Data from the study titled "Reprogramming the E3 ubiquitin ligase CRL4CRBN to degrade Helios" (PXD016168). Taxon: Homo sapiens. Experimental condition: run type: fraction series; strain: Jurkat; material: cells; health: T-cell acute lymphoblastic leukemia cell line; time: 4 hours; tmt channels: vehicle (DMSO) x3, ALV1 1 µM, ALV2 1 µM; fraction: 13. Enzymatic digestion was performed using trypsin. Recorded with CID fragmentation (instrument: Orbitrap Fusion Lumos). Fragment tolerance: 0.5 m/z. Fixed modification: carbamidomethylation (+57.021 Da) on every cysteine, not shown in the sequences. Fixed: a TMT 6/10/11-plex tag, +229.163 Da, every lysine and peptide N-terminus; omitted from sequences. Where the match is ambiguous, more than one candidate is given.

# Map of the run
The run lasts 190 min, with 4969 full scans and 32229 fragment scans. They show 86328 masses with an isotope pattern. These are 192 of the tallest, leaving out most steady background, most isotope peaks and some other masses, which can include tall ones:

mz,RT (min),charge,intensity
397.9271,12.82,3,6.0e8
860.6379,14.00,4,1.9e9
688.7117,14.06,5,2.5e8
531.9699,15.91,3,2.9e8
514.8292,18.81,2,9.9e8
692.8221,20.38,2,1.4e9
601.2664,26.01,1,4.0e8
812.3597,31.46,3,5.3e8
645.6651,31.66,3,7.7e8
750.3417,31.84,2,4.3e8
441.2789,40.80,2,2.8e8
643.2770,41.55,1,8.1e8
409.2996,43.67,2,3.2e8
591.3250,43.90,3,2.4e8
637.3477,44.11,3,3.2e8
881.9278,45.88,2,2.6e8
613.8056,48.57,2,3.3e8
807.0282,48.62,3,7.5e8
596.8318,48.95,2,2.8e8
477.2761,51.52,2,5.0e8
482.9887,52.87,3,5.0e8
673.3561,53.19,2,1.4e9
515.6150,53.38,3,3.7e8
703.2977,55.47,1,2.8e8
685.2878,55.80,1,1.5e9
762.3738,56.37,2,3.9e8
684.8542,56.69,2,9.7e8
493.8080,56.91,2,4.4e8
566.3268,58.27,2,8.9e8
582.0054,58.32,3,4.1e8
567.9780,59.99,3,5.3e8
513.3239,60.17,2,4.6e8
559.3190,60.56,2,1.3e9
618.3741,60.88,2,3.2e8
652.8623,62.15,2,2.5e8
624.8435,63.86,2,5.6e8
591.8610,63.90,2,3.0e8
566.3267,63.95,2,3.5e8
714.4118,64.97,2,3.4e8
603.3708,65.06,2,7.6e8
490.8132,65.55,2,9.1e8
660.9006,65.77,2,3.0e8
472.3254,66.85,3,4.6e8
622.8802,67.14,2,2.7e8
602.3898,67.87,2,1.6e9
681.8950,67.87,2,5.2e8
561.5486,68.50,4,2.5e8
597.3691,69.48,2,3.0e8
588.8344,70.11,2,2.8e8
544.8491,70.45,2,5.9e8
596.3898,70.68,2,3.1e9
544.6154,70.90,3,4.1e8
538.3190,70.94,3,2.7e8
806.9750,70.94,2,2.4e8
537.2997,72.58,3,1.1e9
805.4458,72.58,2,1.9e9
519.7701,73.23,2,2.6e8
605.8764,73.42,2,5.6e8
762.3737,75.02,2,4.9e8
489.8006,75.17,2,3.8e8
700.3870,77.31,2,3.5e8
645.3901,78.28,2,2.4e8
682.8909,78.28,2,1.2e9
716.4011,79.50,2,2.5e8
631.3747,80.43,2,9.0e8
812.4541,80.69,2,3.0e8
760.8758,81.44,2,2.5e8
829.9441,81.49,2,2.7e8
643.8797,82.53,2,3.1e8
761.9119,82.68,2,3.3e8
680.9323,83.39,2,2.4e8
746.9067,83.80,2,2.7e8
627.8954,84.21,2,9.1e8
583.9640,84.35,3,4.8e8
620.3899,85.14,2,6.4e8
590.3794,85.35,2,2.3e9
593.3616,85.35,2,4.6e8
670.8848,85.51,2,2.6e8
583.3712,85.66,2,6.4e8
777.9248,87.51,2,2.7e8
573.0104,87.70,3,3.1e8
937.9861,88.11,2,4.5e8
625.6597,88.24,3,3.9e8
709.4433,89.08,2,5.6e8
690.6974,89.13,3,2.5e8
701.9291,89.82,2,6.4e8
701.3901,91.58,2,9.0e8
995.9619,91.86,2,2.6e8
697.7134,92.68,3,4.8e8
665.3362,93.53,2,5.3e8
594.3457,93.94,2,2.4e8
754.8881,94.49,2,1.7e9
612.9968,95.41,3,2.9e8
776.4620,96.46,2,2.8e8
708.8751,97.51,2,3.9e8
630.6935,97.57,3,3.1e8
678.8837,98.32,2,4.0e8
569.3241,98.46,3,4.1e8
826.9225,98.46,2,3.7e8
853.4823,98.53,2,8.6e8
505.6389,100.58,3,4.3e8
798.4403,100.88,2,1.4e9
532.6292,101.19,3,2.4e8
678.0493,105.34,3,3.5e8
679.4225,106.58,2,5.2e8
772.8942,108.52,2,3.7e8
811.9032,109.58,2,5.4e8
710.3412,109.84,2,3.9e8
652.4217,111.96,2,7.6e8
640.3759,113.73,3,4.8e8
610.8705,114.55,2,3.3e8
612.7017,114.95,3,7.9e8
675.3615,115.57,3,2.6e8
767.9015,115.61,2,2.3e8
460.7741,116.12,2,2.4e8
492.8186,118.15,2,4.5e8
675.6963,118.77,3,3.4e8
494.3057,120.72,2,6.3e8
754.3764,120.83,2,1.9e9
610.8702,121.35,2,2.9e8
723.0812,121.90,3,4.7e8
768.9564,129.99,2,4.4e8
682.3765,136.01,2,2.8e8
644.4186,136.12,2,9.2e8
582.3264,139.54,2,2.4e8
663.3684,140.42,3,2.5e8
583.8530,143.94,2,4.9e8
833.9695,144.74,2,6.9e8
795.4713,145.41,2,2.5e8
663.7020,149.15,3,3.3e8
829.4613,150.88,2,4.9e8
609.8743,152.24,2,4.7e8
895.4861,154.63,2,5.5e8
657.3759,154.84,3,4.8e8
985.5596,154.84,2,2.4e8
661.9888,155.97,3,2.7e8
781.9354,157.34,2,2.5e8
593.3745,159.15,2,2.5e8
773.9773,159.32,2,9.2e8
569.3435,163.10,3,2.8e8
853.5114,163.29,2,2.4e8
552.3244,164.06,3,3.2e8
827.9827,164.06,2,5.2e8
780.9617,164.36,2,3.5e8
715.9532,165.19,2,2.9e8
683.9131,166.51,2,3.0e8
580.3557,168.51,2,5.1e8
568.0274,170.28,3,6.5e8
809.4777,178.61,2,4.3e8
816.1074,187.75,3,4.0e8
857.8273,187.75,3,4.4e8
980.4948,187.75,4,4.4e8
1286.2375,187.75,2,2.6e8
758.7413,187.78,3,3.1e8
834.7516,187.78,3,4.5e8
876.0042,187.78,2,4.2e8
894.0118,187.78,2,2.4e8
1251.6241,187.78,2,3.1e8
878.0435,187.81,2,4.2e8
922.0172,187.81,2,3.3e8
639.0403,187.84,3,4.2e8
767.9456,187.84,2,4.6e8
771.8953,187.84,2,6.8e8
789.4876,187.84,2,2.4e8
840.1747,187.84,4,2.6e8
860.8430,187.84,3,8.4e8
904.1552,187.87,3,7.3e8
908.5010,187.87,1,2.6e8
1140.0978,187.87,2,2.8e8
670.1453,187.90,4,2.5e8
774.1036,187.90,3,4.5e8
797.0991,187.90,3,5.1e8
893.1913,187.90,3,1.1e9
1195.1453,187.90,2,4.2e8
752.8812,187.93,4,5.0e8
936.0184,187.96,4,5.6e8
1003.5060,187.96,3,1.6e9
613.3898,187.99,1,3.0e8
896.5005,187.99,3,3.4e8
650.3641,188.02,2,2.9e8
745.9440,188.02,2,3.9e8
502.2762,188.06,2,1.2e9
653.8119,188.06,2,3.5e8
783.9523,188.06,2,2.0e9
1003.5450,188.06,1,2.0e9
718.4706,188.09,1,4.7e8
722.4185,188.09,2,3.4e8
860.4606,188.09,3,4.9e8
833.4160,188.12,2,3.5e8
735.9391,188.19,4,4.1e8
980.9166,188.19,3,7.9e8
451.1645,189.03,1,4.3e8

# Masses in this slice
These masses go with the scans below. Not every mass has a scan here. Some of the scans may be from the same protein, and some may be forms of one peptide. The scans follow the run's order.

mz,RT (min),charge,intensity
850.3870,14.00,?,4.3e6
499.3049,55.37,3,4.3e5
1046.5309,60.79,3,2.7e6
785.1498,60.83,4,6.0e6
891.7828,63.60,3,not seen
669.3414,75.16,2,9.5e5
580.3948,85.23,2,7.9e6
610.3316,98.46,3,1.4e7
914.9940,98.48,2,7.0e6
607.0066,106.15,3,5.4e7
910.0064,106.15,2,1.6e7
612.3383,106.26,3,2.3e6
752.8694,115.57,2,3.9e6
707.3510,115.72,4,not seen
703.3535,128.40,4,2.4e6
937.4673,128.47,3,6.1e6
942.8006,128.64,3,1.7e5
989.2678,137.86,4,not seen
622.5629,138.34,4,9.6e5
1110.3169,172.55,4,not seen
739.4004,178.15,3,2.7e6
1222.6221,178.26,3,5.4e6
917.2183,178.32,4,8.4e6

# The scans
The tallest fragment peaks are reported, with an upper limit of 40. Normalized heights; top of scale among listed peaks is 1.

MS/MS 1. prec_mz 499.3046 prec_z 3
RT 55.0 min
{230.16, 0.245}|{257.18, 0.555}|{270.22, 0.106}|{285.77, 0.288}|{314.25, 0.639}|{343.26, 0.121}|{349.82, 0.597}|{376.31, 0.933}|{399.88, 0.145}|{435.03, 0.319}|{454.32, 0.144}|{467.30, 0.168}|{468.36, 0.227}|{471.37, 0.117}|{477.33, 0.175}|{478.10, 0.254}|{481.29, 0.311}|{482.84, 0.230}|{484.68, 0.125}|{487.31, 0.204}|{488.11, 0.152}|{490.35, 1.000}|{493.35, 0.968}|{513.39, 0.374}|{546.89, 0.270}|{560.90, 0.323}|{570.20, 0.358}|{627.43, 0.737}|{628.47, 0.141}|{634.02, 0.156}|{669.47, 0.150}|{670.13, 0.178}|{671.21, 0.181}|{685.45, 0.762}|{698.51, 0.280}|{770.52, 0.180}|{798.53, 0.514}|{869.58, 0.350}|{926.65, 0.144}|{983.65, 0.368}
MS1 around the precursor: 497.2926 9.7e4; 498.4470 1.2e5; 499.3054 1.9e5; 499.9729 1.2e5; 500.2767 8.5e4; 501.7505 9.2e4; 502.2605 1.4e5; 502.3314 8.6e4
Proposed sequence: PTSLGLAGGHK
Assignment confidence: 99%
Fragment assignments: 376.31 -> y1, 513.39 -> y2, 257.18 -> y2^2+, 570.20 -> y3, 285.77 -> y3^2+, 627.43 -> y4, 314.25 -> y4^2+, 698.51 -> y5, 349.82 -> y5^2+, 435.03 -> y7^2+, 685.45 -> b5, 343.26 -> b5^2+, 798.53 -> b6, 399.88 -> b6^2+, 869.58 -> b7, 926.65 -> b8, 983.65 -> b9, 560.90 -> b10^2+, 487.31 -> a3, 493.35 -> p-H2O^3+

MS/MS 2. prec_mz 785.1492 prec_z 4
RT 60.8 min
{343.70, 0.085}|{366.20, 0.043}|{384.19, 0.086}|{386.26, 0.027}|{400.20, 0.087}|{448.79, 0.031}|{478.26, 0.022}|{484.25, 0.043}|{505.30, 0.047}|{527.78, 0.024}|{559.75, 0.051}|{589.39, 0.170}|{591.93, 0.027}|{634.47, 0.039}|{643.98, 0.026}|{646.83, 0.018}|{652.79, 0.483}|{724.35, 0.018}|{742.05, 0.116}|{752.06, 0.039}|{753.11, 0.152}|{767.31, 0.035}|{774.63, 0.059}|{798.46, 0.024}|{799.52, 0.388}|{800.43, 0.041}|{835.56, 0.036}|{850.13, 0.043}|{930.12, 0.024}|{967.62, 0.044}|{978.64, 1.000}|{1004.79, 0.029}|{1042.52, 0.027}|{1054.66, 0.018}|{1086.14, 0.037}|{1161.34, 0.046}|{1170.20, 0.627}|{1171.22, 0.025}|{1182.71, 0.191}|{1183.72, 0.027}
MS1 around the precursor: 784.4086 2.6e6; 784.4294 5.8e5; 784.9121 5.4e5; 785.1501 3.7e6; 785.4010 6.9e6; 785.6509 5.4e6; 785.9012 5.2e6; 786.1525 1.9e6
Proposed sequence: ACQPLPASQPCSEPVRPAQEAEEK
Assignment confidence: 99%
Fragment assignments: 505.30 -> y2, 634.47 -> y3, 643.98 -> y9^2+, 742.05 -> y11^2+, 850.13 -> y13^2+, 930.12 -> y14^2+, 978.64 -> y15^2+, 652.79 -> y15^3+, 1042.52 -> y16^2+, 1086.14 -> y17^2+, 1170.20 -> y19^2+, 589.39 -> b3, 343.70 -> b4^2+, 799.52 -> b5, 400.20 -> b5^2+, 967.62 -> b7, 1054.66 -> b8, 1182.71 -> b9, 1004.79 -> b16^2+, 1161.34 -> y19-H2O^2+, 800.43 -> b5 isotope, 1183.72 -> b9 isotope

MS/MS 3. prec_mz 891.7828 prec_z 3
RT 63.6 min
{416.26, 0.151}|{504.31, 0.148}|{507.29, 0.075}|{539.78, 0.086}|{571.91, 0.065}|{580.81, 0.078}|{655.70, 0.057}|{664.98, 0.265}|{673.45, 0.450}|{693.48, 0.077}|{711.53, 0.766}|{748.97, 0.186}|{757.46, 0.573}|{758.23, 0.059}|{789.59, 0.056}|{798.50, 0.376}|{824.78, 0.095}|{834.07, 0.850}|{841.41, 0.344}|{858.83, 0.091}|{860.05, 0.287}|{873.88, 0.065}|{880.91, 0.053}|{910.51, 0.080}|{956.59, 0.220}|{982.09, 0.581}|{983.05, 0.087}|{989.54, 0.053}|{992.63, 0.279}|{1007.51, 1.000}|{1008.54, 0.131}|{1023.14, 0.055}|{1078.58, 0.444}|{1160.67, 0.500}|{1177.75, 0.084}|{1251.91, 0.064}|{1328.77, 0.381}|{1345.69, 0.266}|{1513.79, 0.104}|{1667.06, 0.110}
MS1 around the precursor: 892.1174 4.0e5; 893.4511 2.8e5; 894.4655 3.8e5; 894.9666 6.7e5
Proposed sequence: GEPPTPPSPAPAPAVAPGGSSESSSGR
Assignment confidence: 90%
Fragment assignments: 910.51 -> y10, 1007.51 -> y11, 504.31 -> y11^2+, 1078.58 -> y12, 539.78 -> y12^2+, 1177.75 -> y13, 1345.69 -> y15, 673.45 -> y15^2+, 1513.79 -> y17, 757.46 -> y17^2+, 841.41 -> y19^2+, 982.09 -> y22^2+, 416.26 -> b2, 711.53 -> b5, 992.63 -> b8, 1160.67 -> b10, 1328.77 -> b12, 798.50 -> b15^2+, 1667.06 -> b16, 834.07 -> b16^2+, 989.54 -> y11-H2O, 693.48 -> b5-H2O, 789.59 -> b15-H2O^2+, 1008.54 -> y11 isotope

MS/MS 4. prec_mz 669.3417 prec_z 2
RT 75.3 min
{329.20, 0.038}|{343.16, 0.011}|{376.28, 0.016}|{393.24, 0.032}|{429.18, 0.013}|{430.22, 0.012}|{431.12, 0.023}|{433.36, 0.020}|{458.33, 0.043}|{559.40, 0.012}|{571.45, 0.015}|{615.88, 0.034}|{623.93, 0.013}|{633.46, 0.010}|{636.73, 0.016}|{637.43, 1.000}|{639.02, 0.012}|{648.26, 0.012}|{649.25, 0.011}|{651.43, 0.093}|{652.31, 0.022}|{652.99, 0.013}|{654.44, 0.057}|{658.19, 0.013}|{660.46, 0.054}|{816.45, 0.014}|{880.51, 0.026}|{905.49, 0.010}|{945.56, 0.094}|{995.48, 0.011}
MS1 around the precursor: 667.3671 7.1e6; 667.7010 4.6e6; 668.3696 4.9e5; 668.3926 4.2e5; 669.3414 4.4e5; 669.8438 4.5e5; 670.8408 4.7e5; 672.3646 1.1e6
Proposed sequence: IDLVCDAM[Oxidation]R
Assignment confidence: 98%
Fragment assignments: 393.24 -> y3, 880.51 -> y7, 458.33 -> b2, 945.56 -> b6, 651.43 -> y5-NH3, 660.46 -> p-H2O^2+, 652.31 -> y5-NH3 isotope

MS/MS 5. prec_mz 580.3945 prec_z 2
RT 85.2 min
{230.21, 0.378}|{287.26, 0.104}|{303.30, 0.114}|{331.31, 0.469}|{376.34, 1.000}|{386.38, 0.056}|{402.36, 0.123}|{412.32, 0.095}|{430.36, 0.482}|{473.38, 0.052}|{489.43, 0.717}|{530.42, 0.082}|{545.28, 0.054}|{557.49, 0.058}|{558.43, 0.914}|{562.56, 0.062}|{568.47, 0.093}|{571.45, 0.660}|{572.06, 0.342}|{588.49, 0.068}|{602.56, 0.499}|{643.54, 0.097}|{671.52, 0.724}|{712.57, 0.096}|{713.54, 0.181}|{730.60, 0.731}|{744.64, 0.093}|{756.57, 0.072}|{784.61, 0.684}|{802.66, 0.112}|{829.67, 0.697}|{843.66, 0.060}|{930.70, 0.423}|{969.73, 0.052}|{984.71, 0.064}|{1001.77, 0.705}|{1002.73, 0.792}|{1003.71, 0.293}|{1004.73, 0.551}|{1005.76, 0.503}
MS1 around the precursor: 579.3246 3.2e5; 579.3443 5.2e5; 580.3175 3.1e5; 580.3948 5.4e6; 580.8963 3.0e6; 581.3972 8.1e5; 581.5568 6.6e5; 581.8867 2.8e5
Proposed sequence: SVGVVLK
Assignment confidence: 55%
Close rivals: SLGLAIK 35%
Fragment assignments for the leading candidate: 376.34 -> y1, 489.43 -> y2, 588.49 -> y3, 744.64 -> y5, 843.66 -> y6, 473.38 -> b3, 671.52 -> b5, 784.61 -> b6, 643.54 -> a5, 756.57 -> a6, 571.45 -> p-H2O^2+

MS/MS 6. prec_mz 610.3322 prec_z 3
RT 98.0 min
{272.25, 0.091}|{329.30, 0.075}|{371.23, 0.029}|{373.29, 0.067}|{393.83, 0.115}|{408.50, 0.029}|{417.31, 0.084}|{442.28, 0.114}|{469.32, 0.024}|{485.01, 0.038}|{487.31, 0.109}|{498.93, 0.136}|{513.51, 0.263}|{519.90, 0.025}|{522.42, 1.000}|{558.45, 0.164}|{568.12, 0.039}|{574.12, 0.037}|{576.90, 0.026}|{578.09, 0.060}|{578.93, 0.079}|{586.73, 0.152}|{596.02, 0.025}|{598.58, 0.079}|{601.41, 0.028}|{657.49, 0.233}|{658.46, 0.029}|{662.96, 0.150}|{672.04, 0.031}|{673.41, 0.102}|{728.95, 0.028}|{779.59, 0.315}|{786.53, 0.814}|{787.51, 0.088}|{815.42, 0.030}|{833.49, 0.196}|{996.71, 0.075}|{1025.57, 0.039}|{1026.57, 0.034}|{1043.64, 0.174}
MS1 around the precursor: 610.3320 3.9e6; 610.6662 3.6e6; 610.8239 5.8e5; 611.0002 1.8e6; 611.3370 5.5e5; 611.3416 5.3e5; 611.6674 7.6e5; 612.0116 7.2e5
Proposed sequence: SLGAVEPICSVNTPR
Assignment confidence: 99%
Fragment assignments: 272.25 -> y2, 373.29 -> y3, 487.31 -> y4, 673.41 -> y6, 833.49 -> y7, 417.31 -> y7^2+, 1043.64 -> y9, 522.42 -> y9^2+, 586.73 -> y10^2+, 558.45 -> b4, 657.49 -> b5, 786.53 -> b6, 393.83 -> b6^2+, 442.28 -> b7^2+, 996.71 -> b8, 498.93 -> b8^2+, 578.93 -> b9^2+, 728.95 -> b12^2+, 779.59 -> b13^2+, 815.42 -> y7-H2O, 1025.57 -> y9-H2O, 513.51 -> y9-H2O^2+, 662.96 -> b11-H2O^2+ or y12-H2O^2+, 658.46 -> b5 isotope, 787.51 -> b6 isotope

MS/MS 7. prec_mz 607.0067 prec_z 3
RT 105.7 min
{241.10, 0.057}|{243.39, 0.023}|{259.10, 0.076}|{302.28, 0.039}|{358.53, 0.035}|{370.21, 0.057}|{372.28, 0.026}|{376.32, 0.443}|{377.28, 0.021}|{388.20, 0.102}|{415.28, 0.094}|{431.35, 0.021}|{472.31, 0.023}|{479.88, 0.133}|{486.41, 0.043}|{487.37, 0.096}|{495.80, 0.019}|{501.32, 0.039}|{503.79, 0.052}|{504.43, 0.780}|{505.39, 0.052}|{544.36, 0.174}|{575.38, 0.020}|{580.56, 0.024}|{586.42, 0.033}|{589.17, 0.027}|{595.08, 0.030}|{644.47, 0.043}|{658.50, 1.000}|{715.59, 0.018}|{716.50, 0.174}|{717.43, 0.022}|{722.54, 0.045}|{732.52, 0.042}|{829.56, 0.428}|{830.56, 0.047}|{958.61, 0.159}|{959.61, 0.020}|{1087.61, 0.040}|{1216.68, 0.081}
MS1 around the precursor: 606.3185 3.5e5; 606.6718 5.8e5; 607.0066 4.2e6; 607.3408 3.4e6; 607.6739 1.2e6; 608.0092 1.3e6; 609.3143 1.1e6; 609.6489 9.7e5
Proposed sequence: NQMLIEEEVQK
Assignment confidence: 99%
Fragment assignments: 376.32 -> y1, 504.43 -> y2, 732.52 -> y4, 431.35 -> y5^2+, 472.31 -> b2, 716.50 -> b4, 829.56 -> b5, 415.28 -> b5^2+, 958.61 -> b6, 479.88 -> b6^2+, 1087.61 -> b7, 544.36 -> b7^2+, 658.50 -> b9^2+, 722.54 -> b10^2+, 486.41 -> y2-H2O, 575.38 -> a3, 1216.68 -> b8 or y8, 377.28 -> y1 isotope, 505.39 -> y2 isotope, 717.43 -> b4 isotope, 830.56 -> b5 isotope, 959.61 -> b6 isotope

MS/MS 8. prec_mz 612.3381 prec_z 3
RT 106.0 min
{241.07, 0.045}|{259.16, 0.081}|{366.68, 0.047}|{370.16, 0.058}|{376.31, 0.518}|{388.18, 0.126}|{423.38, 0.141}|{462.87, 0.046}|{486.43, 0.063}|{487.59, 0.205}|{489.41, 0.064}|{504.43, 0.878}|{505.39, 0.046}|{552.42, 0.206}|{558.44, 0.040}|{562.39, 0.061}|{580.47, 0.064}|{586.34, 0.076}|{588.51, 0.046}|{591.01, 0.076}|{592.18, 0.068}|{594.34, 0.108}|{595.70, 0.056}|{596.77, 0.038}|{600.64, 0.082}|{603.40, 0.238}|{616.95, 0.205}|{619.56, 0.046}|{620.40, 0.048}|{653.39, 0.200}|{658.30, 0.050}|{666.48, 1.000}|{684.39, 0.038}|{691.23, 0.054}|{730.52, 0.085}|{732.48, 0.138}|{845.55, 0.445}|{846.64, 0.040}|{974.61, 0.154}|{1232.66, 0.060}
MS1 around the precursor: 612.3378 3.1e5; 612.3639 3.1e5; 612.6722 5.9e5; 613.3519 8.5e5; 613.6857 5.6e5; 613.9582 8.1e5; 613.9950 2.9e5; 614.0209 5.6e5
Against scan 7, this peptide measures about 15.99 Da heavier. Recurring here: scan 7's y1 and y2. Moved by the same mass, divided by the ion's charge: that scan's b5 to 845.55, b5^2+ to 423.38, b6 to 974.61, b9^2+ to 666.48, b10^2+ to 730.52.
Proposed sequence: NQM[Oxidation]LIEEEVQK
Assignment confidence: 99%
Fragment assignments: 376.31 -> y1, 504.43 -> y2, 603.40 -> y3, 619.56 -> b3, 845.55 -> b5, 423.38 -> b5^2+, 974.61 -> b6, 1232.66 -> b8, 616.95 -> b8^2+, 666.48 -> b9^2+, 730.52 -> b10^2+, 486.43 -> y2-H2O, 586.34 -> y3-NH3, 600.64 -> y8-NH3^2+, 552.42 -> y7^2+ or b7^2+, 732.48 -> y4 or b4, 505.39 -> y2 isotope, 846.64 -> b5 isotope

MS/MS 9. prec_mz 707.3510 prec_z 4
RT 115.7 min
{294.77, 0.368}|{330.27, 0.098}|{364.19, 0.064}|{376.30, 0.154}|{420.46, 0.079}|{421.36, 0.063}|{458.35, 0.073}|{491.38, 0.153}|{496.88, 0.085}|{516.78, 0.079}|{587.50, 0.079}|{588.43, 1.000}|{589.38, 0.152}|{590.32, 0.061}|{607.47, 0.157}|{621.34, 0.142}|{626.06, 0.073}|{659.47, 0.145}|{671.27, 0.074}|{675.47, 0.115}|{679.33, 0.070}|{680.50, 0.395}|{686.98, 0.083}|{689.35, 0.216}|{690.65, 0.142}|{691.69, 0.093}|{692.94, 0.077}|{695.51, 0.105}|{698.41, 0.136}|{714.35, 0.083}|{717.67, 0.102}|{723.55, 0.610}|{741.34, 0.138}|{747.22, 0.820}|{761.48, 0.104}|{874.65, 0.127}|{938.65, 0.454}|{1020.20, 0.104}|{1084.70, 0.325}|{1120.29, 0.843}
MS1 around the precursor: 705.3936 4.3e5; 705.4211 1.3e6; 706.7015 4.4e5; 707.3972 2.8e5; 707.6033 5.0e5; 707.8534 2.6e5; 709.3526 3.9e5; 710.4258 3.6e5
Proposed sequence: TLAQAMM[Oxidation]YTQHPEQYEAPDK
Assignment confidence: 50%
Close rivals: TLAQAM[Oxidation]MYTQHPEQYEAPDK 40%
Fragment assignments for the leading candidate: 376.30 -> y1, 491.38 -> y2, 588.43 -> y3, 294.77 -> y3^2+, 659.47 -> y4, 330.27 -> y4^2+, 714.35 -> b5, 496.88 -> b7^2+, 761.48 -> b11^2+, 874.65 -> b13^2+, 938.65 -> b14^2+, 1020.20 -> b15^2+, 1084.70 -> b16^2+, 1120.29 -> b17^2+, 589.38 -> y3 isotope

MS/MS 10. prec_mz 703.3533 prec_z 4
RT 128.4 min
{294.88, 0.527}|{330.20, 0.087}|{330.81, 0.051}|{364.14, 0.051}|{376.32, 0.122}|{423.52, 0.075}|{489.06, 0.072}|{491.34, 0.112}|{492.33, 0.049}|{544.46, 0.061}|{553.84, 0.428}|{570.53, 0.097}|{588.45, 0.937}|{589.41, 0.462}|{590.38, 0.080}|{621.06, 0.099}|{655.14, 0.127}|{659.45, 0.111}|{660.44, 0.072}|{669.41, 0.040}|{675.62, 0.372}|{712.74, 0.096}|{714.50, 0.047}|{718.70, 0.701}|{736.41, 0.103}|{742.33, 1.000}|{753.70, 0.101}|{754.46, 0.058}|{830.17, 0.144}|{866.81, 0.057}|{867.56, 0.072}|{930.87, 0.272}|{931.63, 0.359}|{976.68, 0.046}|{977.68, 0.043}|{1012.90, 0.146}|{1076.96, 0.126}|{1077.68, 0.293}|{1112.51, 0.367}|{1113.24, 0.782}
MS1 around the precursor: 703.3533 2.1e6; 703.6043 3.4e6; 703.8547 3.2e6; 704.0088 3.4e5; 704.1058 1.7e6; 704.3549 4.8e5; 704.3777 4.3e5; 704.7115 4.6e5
Proposed sequence: TLAQAMMYTQHPEQYEAPDK
Assignment confidence: 99%
Fragment assignments: 376.32 -> y1, 491.34 -> y2, 588.45 -> y3, 294.88 -> y3^2+, 659.45 -> y4, 330.20 -> y4^2+, 714.50 -> b5, 976.68 -> b7, 621.06 -> b9^2+, 753.70 -> b11^2+, 866.81 -> b13^2+, 930.87 -> b14^2+, 1076.96 -> b16^2+, 1112.51 -> b17^2+, 570.53 -> b8^2+ or y3-H2O, 492.33 -> y2 isotope, 589.41 -> y3 isotope

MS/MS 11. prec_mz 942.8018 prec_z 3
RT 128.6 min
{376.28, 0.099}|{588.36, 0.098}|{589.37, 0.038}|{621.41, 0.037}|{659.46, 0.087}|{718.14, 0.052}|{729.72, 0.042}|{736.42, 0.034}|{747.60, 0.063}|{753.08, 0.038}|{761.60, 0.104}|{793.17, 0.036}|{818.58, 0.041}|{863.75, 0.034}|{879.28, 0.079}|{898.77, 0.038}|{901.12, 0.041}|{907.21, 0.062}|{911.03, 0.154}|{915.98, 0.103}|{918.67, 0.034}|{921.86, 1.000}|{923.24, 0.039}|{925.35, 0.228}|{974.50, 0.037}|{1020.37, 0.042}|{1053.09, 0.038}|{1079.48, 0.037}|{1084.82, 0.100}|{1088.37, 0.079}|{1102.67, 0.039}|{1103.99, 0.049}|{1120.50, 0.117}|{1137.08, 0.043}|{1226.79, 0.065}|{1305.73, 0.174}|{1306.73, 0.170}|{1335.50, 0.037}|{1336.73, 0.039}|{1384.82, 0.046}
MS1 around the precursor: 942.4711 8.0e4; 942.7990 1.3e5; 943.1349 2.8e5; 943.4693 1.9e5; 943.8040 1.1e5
Proposed sequence: TLAQAMM[Oxidation]YTQHPEQYEAPDK
Assignment confidence: 45%
Close rivals: TLAQAM[Oxidation]MYTQHPEQYEAPDK 45%
Fragment assignments for the leading candidate: 376.28 -> y1, 588.36 -> y3, 659.46 -> y4, 1079.48 -> y7, 1305.73 -> y9, 1384.82 -> b10, 761.60 -> b11^2+, 1020.37 -> b15^2+, 1084.82 -> b16^2+, 1120.50 -> b17^2+, 974.50 -> b7-H2O, 589.37 -> y3 isotope, 1306.73 -> y9 isotope

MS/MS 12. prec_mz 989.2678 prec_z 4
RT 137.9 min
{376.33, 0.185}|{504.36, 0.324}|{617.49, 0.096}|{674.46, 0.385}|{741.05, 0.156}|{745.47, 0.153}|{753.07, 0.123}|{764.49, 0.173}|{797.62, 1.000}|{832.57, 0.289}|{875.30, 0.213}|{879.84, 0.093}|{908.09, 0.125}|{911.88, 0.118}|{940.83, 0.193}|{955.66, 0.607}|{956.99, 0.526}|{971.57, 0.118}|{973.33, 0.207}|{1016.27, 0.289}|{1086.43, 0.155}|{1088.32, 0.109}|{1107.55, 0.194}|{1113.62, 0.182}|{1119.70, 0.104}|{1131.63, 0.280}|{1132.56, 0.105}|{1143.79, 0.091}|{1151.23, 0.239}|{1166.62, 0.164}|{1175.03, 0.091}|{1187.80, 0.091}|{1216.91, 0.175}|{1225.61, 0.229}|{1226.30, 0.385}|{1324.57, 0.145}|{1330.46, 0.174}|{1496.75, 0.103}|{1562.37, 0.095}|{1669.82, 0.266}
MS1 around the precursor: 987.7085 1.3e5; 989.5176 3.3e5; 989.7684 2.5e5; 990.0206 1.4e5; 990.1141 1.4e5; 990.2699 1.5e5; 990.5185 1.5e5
Proposed sequence: DVHTALSTPGSGQLPGTNDLASTPGSGSSSISAGLQK
Assignment confidence: 90%
Fragment assignments: 376.33 -> y1, 504.36 -> y2, 617.49 -> y3, 674.46 -> y4, 745.47 -> y5, 832.57 -> y6, 1119.70 -> y9, 753.07 -> y14^2+, 1330.46 -> y26^2+, 741.05 -> b13^2+, 797.62 -> b14^2+, 1131.63 -> b21^2+, 1175.03 -> b22^2+, 1225.61 -> b23^2+, 1669.82 -> b34^2+

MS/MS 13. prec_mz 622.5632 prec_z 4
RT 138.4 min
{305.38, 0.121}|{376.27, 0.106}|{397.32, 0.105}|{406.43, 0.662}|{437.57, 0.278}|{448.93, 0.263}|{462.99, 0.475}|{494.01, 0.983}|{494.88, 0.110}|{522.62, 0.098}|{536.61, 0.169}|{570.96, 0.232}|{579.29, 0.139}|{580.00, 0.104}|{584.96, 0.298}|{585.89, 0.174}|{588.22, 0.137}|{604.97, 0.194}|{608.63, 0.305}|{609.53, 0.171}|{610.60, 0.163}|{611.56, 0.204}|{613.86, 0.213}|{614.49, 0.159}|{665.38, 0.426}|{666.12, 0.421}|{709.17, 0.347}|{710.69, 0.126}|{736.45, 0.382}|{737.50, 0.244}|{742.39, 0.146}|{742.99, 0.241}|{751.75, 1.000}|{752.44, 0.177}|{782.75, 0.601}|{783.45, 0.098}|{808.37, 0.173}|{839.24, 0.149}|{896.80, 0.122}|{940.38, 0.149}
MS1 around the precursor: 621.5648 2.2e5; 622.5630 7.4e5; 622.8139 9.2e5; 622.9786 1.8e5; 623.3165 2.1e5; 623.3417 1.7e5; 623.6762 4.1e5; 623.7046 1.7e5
Proposed sequence: EIHSDIFSPMDIHAFSQQR
Assignment confidence: 99%
Fragment assignments: 665.38 -> y5, 736.45 -> y6, 437.57 -> y7^2+, 494.01 -> y8^2+, 709.17 -> y12^2+, 782.75 -> y13^2+, 839.24 -> y14^2+, 896.80 -> y15^2+, 940.38 -> y16^2+, 710.69 -> y18^3+, 305.38 -> b3^2+, 406.43 -> b5^2+, 462.99 -> b6^2+, 536.61 -> b7^2+, 580.00 -> b8^2+, 751.75 -> b11^2+, 808.37 -> b12^2+, 584.96 -> b13^3+, 608.63 -> b14^3+, 742.39 -> b11-H2O^2+, 783.45 -> a5

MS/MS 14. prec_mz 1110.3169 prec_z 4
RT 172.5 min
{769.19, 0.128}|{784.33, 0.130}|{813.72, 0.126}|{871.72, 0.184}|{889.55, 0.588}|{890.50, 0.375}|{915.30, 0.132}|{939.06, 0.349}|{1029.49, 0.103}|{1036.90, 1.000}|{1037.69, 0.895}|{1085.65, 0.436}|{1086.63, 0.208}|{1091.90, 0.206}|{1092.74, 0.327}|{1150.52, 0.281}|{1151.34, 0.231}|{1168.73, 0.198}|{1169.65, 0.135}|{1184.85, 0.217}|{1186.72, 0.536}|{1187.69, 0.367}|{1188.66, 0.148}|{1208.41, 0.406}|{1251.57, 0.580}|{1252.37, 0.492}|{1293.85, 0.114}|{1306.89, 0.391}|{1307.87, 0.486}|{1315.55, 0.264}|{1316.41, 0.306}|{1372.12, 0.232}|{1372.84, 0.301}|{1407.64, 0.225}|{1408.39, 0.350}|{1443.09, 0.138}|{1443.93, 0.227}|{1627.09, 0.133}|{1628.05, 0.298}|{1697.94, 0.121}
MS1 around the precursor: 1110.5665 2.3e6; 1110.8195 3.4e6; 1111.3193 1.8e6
Proposed sequence: QDTVSEPVTPASLAALQSDVQPVGHDYVEEVRNDEGK
Assignment confidence: 90%
Fragment assignments: 1036.90 -> y16^2+, 1150.52 -> y18^2+, 1251.57 -> y20^2+, 1315.55 -> y21^2+, 1372.12 -> y22^2+, 1407.64 -> y23^2+, 1443.09 -> y24^2+, 1627.09 -> y28^2+, 889.55 -> b6, 1085.65 -> b8, 1186.72 -> b9, 813.72 -> b14^2+, 1168.73 -> b9-H2O, 890.50 -> b6 isotope, 1086.63 -> b8 isotope, 1169.65 -> b9-H2O isotope, 1187.69 -> b9 isotope

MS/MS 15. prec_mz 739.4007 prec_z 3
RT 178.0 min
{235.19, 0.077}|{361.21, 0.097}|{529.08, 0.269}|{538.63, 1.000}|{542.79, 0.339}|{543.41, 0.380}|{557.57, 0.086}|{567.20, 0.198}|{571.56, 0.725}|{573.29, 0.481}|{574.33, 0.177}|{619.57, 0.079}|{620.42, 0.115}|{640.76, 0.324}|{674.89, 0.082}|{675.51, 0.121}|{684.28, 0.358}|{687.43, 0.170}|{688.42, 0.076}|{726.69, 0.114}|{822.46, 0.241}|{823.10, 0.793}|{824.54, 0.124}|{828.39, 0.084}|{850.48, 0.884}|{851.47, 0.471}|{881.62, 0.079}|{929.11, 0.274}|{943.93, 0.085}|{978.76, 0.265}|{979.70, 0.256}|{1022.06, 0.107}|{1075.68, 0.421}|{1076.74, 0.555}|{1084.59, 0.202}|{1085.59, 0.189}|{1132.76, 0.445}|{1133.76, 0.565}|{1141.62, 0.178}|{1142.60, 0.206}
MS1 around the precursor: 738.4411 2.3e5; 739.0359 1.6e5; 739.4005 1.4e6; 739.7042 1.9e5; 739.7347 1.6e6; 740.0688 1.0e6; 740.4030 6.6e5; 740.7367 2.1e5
Proposed sequence: MPDGGYPHGPPGPLGLLGVR
Assignment confidence: 99%
Fragment assignments: 557.57 -> y5, 824.54 -> y8, 881.62 -> y9, 978.76 -> y10, 1075.68 -> y11, 538.63 -> y11^2+, 1132.76 -> y12, 567.20 -> y12^2+, 684.28 -> y14^2+, 619.57 -> y19^3+, 361.21 -> b1, 573.29 -> b3, 687.43 -> b5, 850.48 -> b6, 1084.59 -> b8, 542.79 -> b8^2+, 1141.62 -> b9, 571.56 -> b9^2+, 943.93 -> b17^2+, 822.46 -> y17^2+ or a6, 574.33 -> b3 isotope, 688.42 -> b5 isotope, 851.47 -> b6 isotope

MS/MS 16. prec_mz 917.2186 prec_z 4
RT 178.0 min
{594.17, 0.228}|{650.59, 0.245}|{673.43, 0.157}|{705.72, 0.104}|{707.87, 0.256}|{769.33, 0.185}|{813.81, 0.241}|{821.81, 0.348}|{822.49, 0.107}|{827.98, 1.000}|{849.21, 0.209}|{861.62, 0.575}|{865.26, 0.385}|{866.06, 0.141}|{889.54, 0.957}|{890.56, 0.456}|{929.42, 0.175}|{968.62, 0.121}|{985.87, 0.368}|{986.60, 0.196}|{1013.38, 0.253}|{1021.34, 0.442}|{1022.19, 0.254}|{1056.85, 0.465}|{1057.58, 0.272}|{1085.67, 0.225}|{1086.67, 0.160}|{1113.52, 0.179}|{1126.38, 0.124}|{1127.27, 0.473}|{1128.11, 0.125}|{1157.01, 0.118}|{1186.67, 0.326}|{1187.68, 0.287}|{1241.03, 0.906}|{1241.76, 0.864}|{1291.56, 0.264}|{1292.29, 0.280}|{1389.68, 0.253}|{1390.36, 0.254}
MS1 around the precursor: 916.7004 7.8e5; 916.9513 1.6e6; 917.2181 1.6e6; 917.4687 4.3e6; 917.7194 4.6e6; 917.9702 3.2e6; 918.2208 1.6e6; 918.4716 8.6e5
Relative to scan 14, this peptide measures about 772.39 Da lighter. Recurring here: scan 14's b6, b8 and b9. Moved by the same mass, divided by the ion's charge: that scan's y16^2+ to 650.59 (y11^2+ here), y20^2+ to 865.26 (y15^2+ here), y21^2+ to 929.42 (y16^2+ here), y22^2+ to 985.87 (y17^2+ here), y23^2+ to 1021.34 (y18^2+ here).
Proposed sequence: QDTVSEPVTPASLAALQSDVQPVGHDYVEEVR
Assignment confidence: 90%
Fragment assignments: 650.59 -> y11^2+, 865.26 -> y15^2+, 929.42 -> y16^2+, 985.87 -> y17^2+, 1021.34 -> y18^2+, 1056.85 -> y19^2+, 1113.52 -> y20^2+, 1157.01 -> y21^2+, 1241.03 -> y23^2+, 1291.56 -> y24^2+, 1389.68 -> y26^2+, 673.43 -> b4, 889.54 -> b6, 986.60 -> b7, 1085.67 -> b8, 1186.67 -> b9, 1013.38 -> b18^2+, 968.62 -> b7-H2O, 1057.58 -> a8, 890.56 -> b6 isotope, 1086.67 -> b8 isotope, 1187.68 -> b9 isotope

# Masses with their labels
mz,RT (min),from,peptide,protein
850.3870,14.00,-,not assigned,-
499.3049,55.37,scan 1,PTSLGLAGGHK,CIC
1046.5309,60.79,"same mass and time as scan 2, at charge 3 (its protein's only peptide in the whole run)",ACQPLPASQPCSEPVRPAQEAEEK,C15orf39 (rests on one peptide)
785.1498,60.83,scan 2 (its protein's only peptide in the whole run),ACQPLPASQPCSEPVRPAQEAEEK,C15orf39 (rests on one peptide)
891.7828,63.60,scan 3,GEPPTPPSPAPAPAVAPGGSSESSSGR,CIC
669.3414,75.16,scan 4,IDLVCDAM[Oxidation]R,ELP1
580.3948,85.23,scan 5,SVGVVLK (uncertain),"LRP6, if the peptide is right"
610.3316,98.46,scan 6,SLGAVEPICSVNTPR,PTPN7
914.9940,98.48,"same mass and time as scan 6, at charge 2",SLGAVEPICSVNTPR,PTPN7
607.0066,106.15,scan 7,NQMLIEEEVQK,UCHL5
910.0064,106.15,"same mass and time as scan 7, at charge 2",NQMLIEEEVQK,UCHL5
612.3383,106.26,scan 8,NQM[Oxidation]LIEEEVQK,UCHL5
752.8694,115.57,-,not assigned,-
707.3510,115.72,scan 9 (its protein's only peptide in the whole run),TLAQAMM[Oxidation]YTQHPEQYEAPDK (site uncertain),TNPO2 (rests on one peptide)
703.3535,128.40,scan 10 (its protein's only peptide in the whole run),TLAQAMMYTQHPEQYEAPDK,TNPO2 (rests on one peptide)
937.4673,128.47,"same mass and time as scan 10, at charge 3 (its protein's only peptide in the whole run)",TLAQAMMYTQHPEQYEAPDK,TNPO2 (rests on one peptide)
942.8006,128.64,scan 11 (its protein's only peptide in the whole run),TLAQAMM[Oxidation]YTQHPEQYEAPDK (site uncertain),TNPO2 (rests on one peptide)
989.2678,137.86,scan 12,DVHTALSTPGSGQLPGTNDLASTPGSGSSSISAGLQK,DAB2IP
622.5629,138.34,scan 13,EIHSDIFSPMDIHAFSQQR,LRP6
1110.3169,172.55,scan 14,QDTVSEPVTPASLAALQSDVQPVGHDYVEEVRNDEGK,ZFR
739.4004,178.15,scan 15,MPDGGYPHGPPGPLGLLGVR,ZFR
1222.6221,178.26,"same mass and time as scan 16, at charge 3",QDTVSEPVTPASLAALQSDVQPVGHDYVEEVR,ZFR
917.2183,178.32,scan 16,QDTVSEPVTPASLAALQSDVQPVGHDYVEEVR,ZFR

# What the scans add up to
- Scans 1 and 3: 2 peptides of Protein capicua homolog (CIC, Q96RK0). These scans cover residues 1192-1202 and 2196-2222 of its 2517 residues.
- Scans 14, 15 and 16: 3 peptides of Zinc finger RNA-binding protein (ZFR, Q96KR1). These scans cover residues 542-578 and 684-703 of its 1074 residues.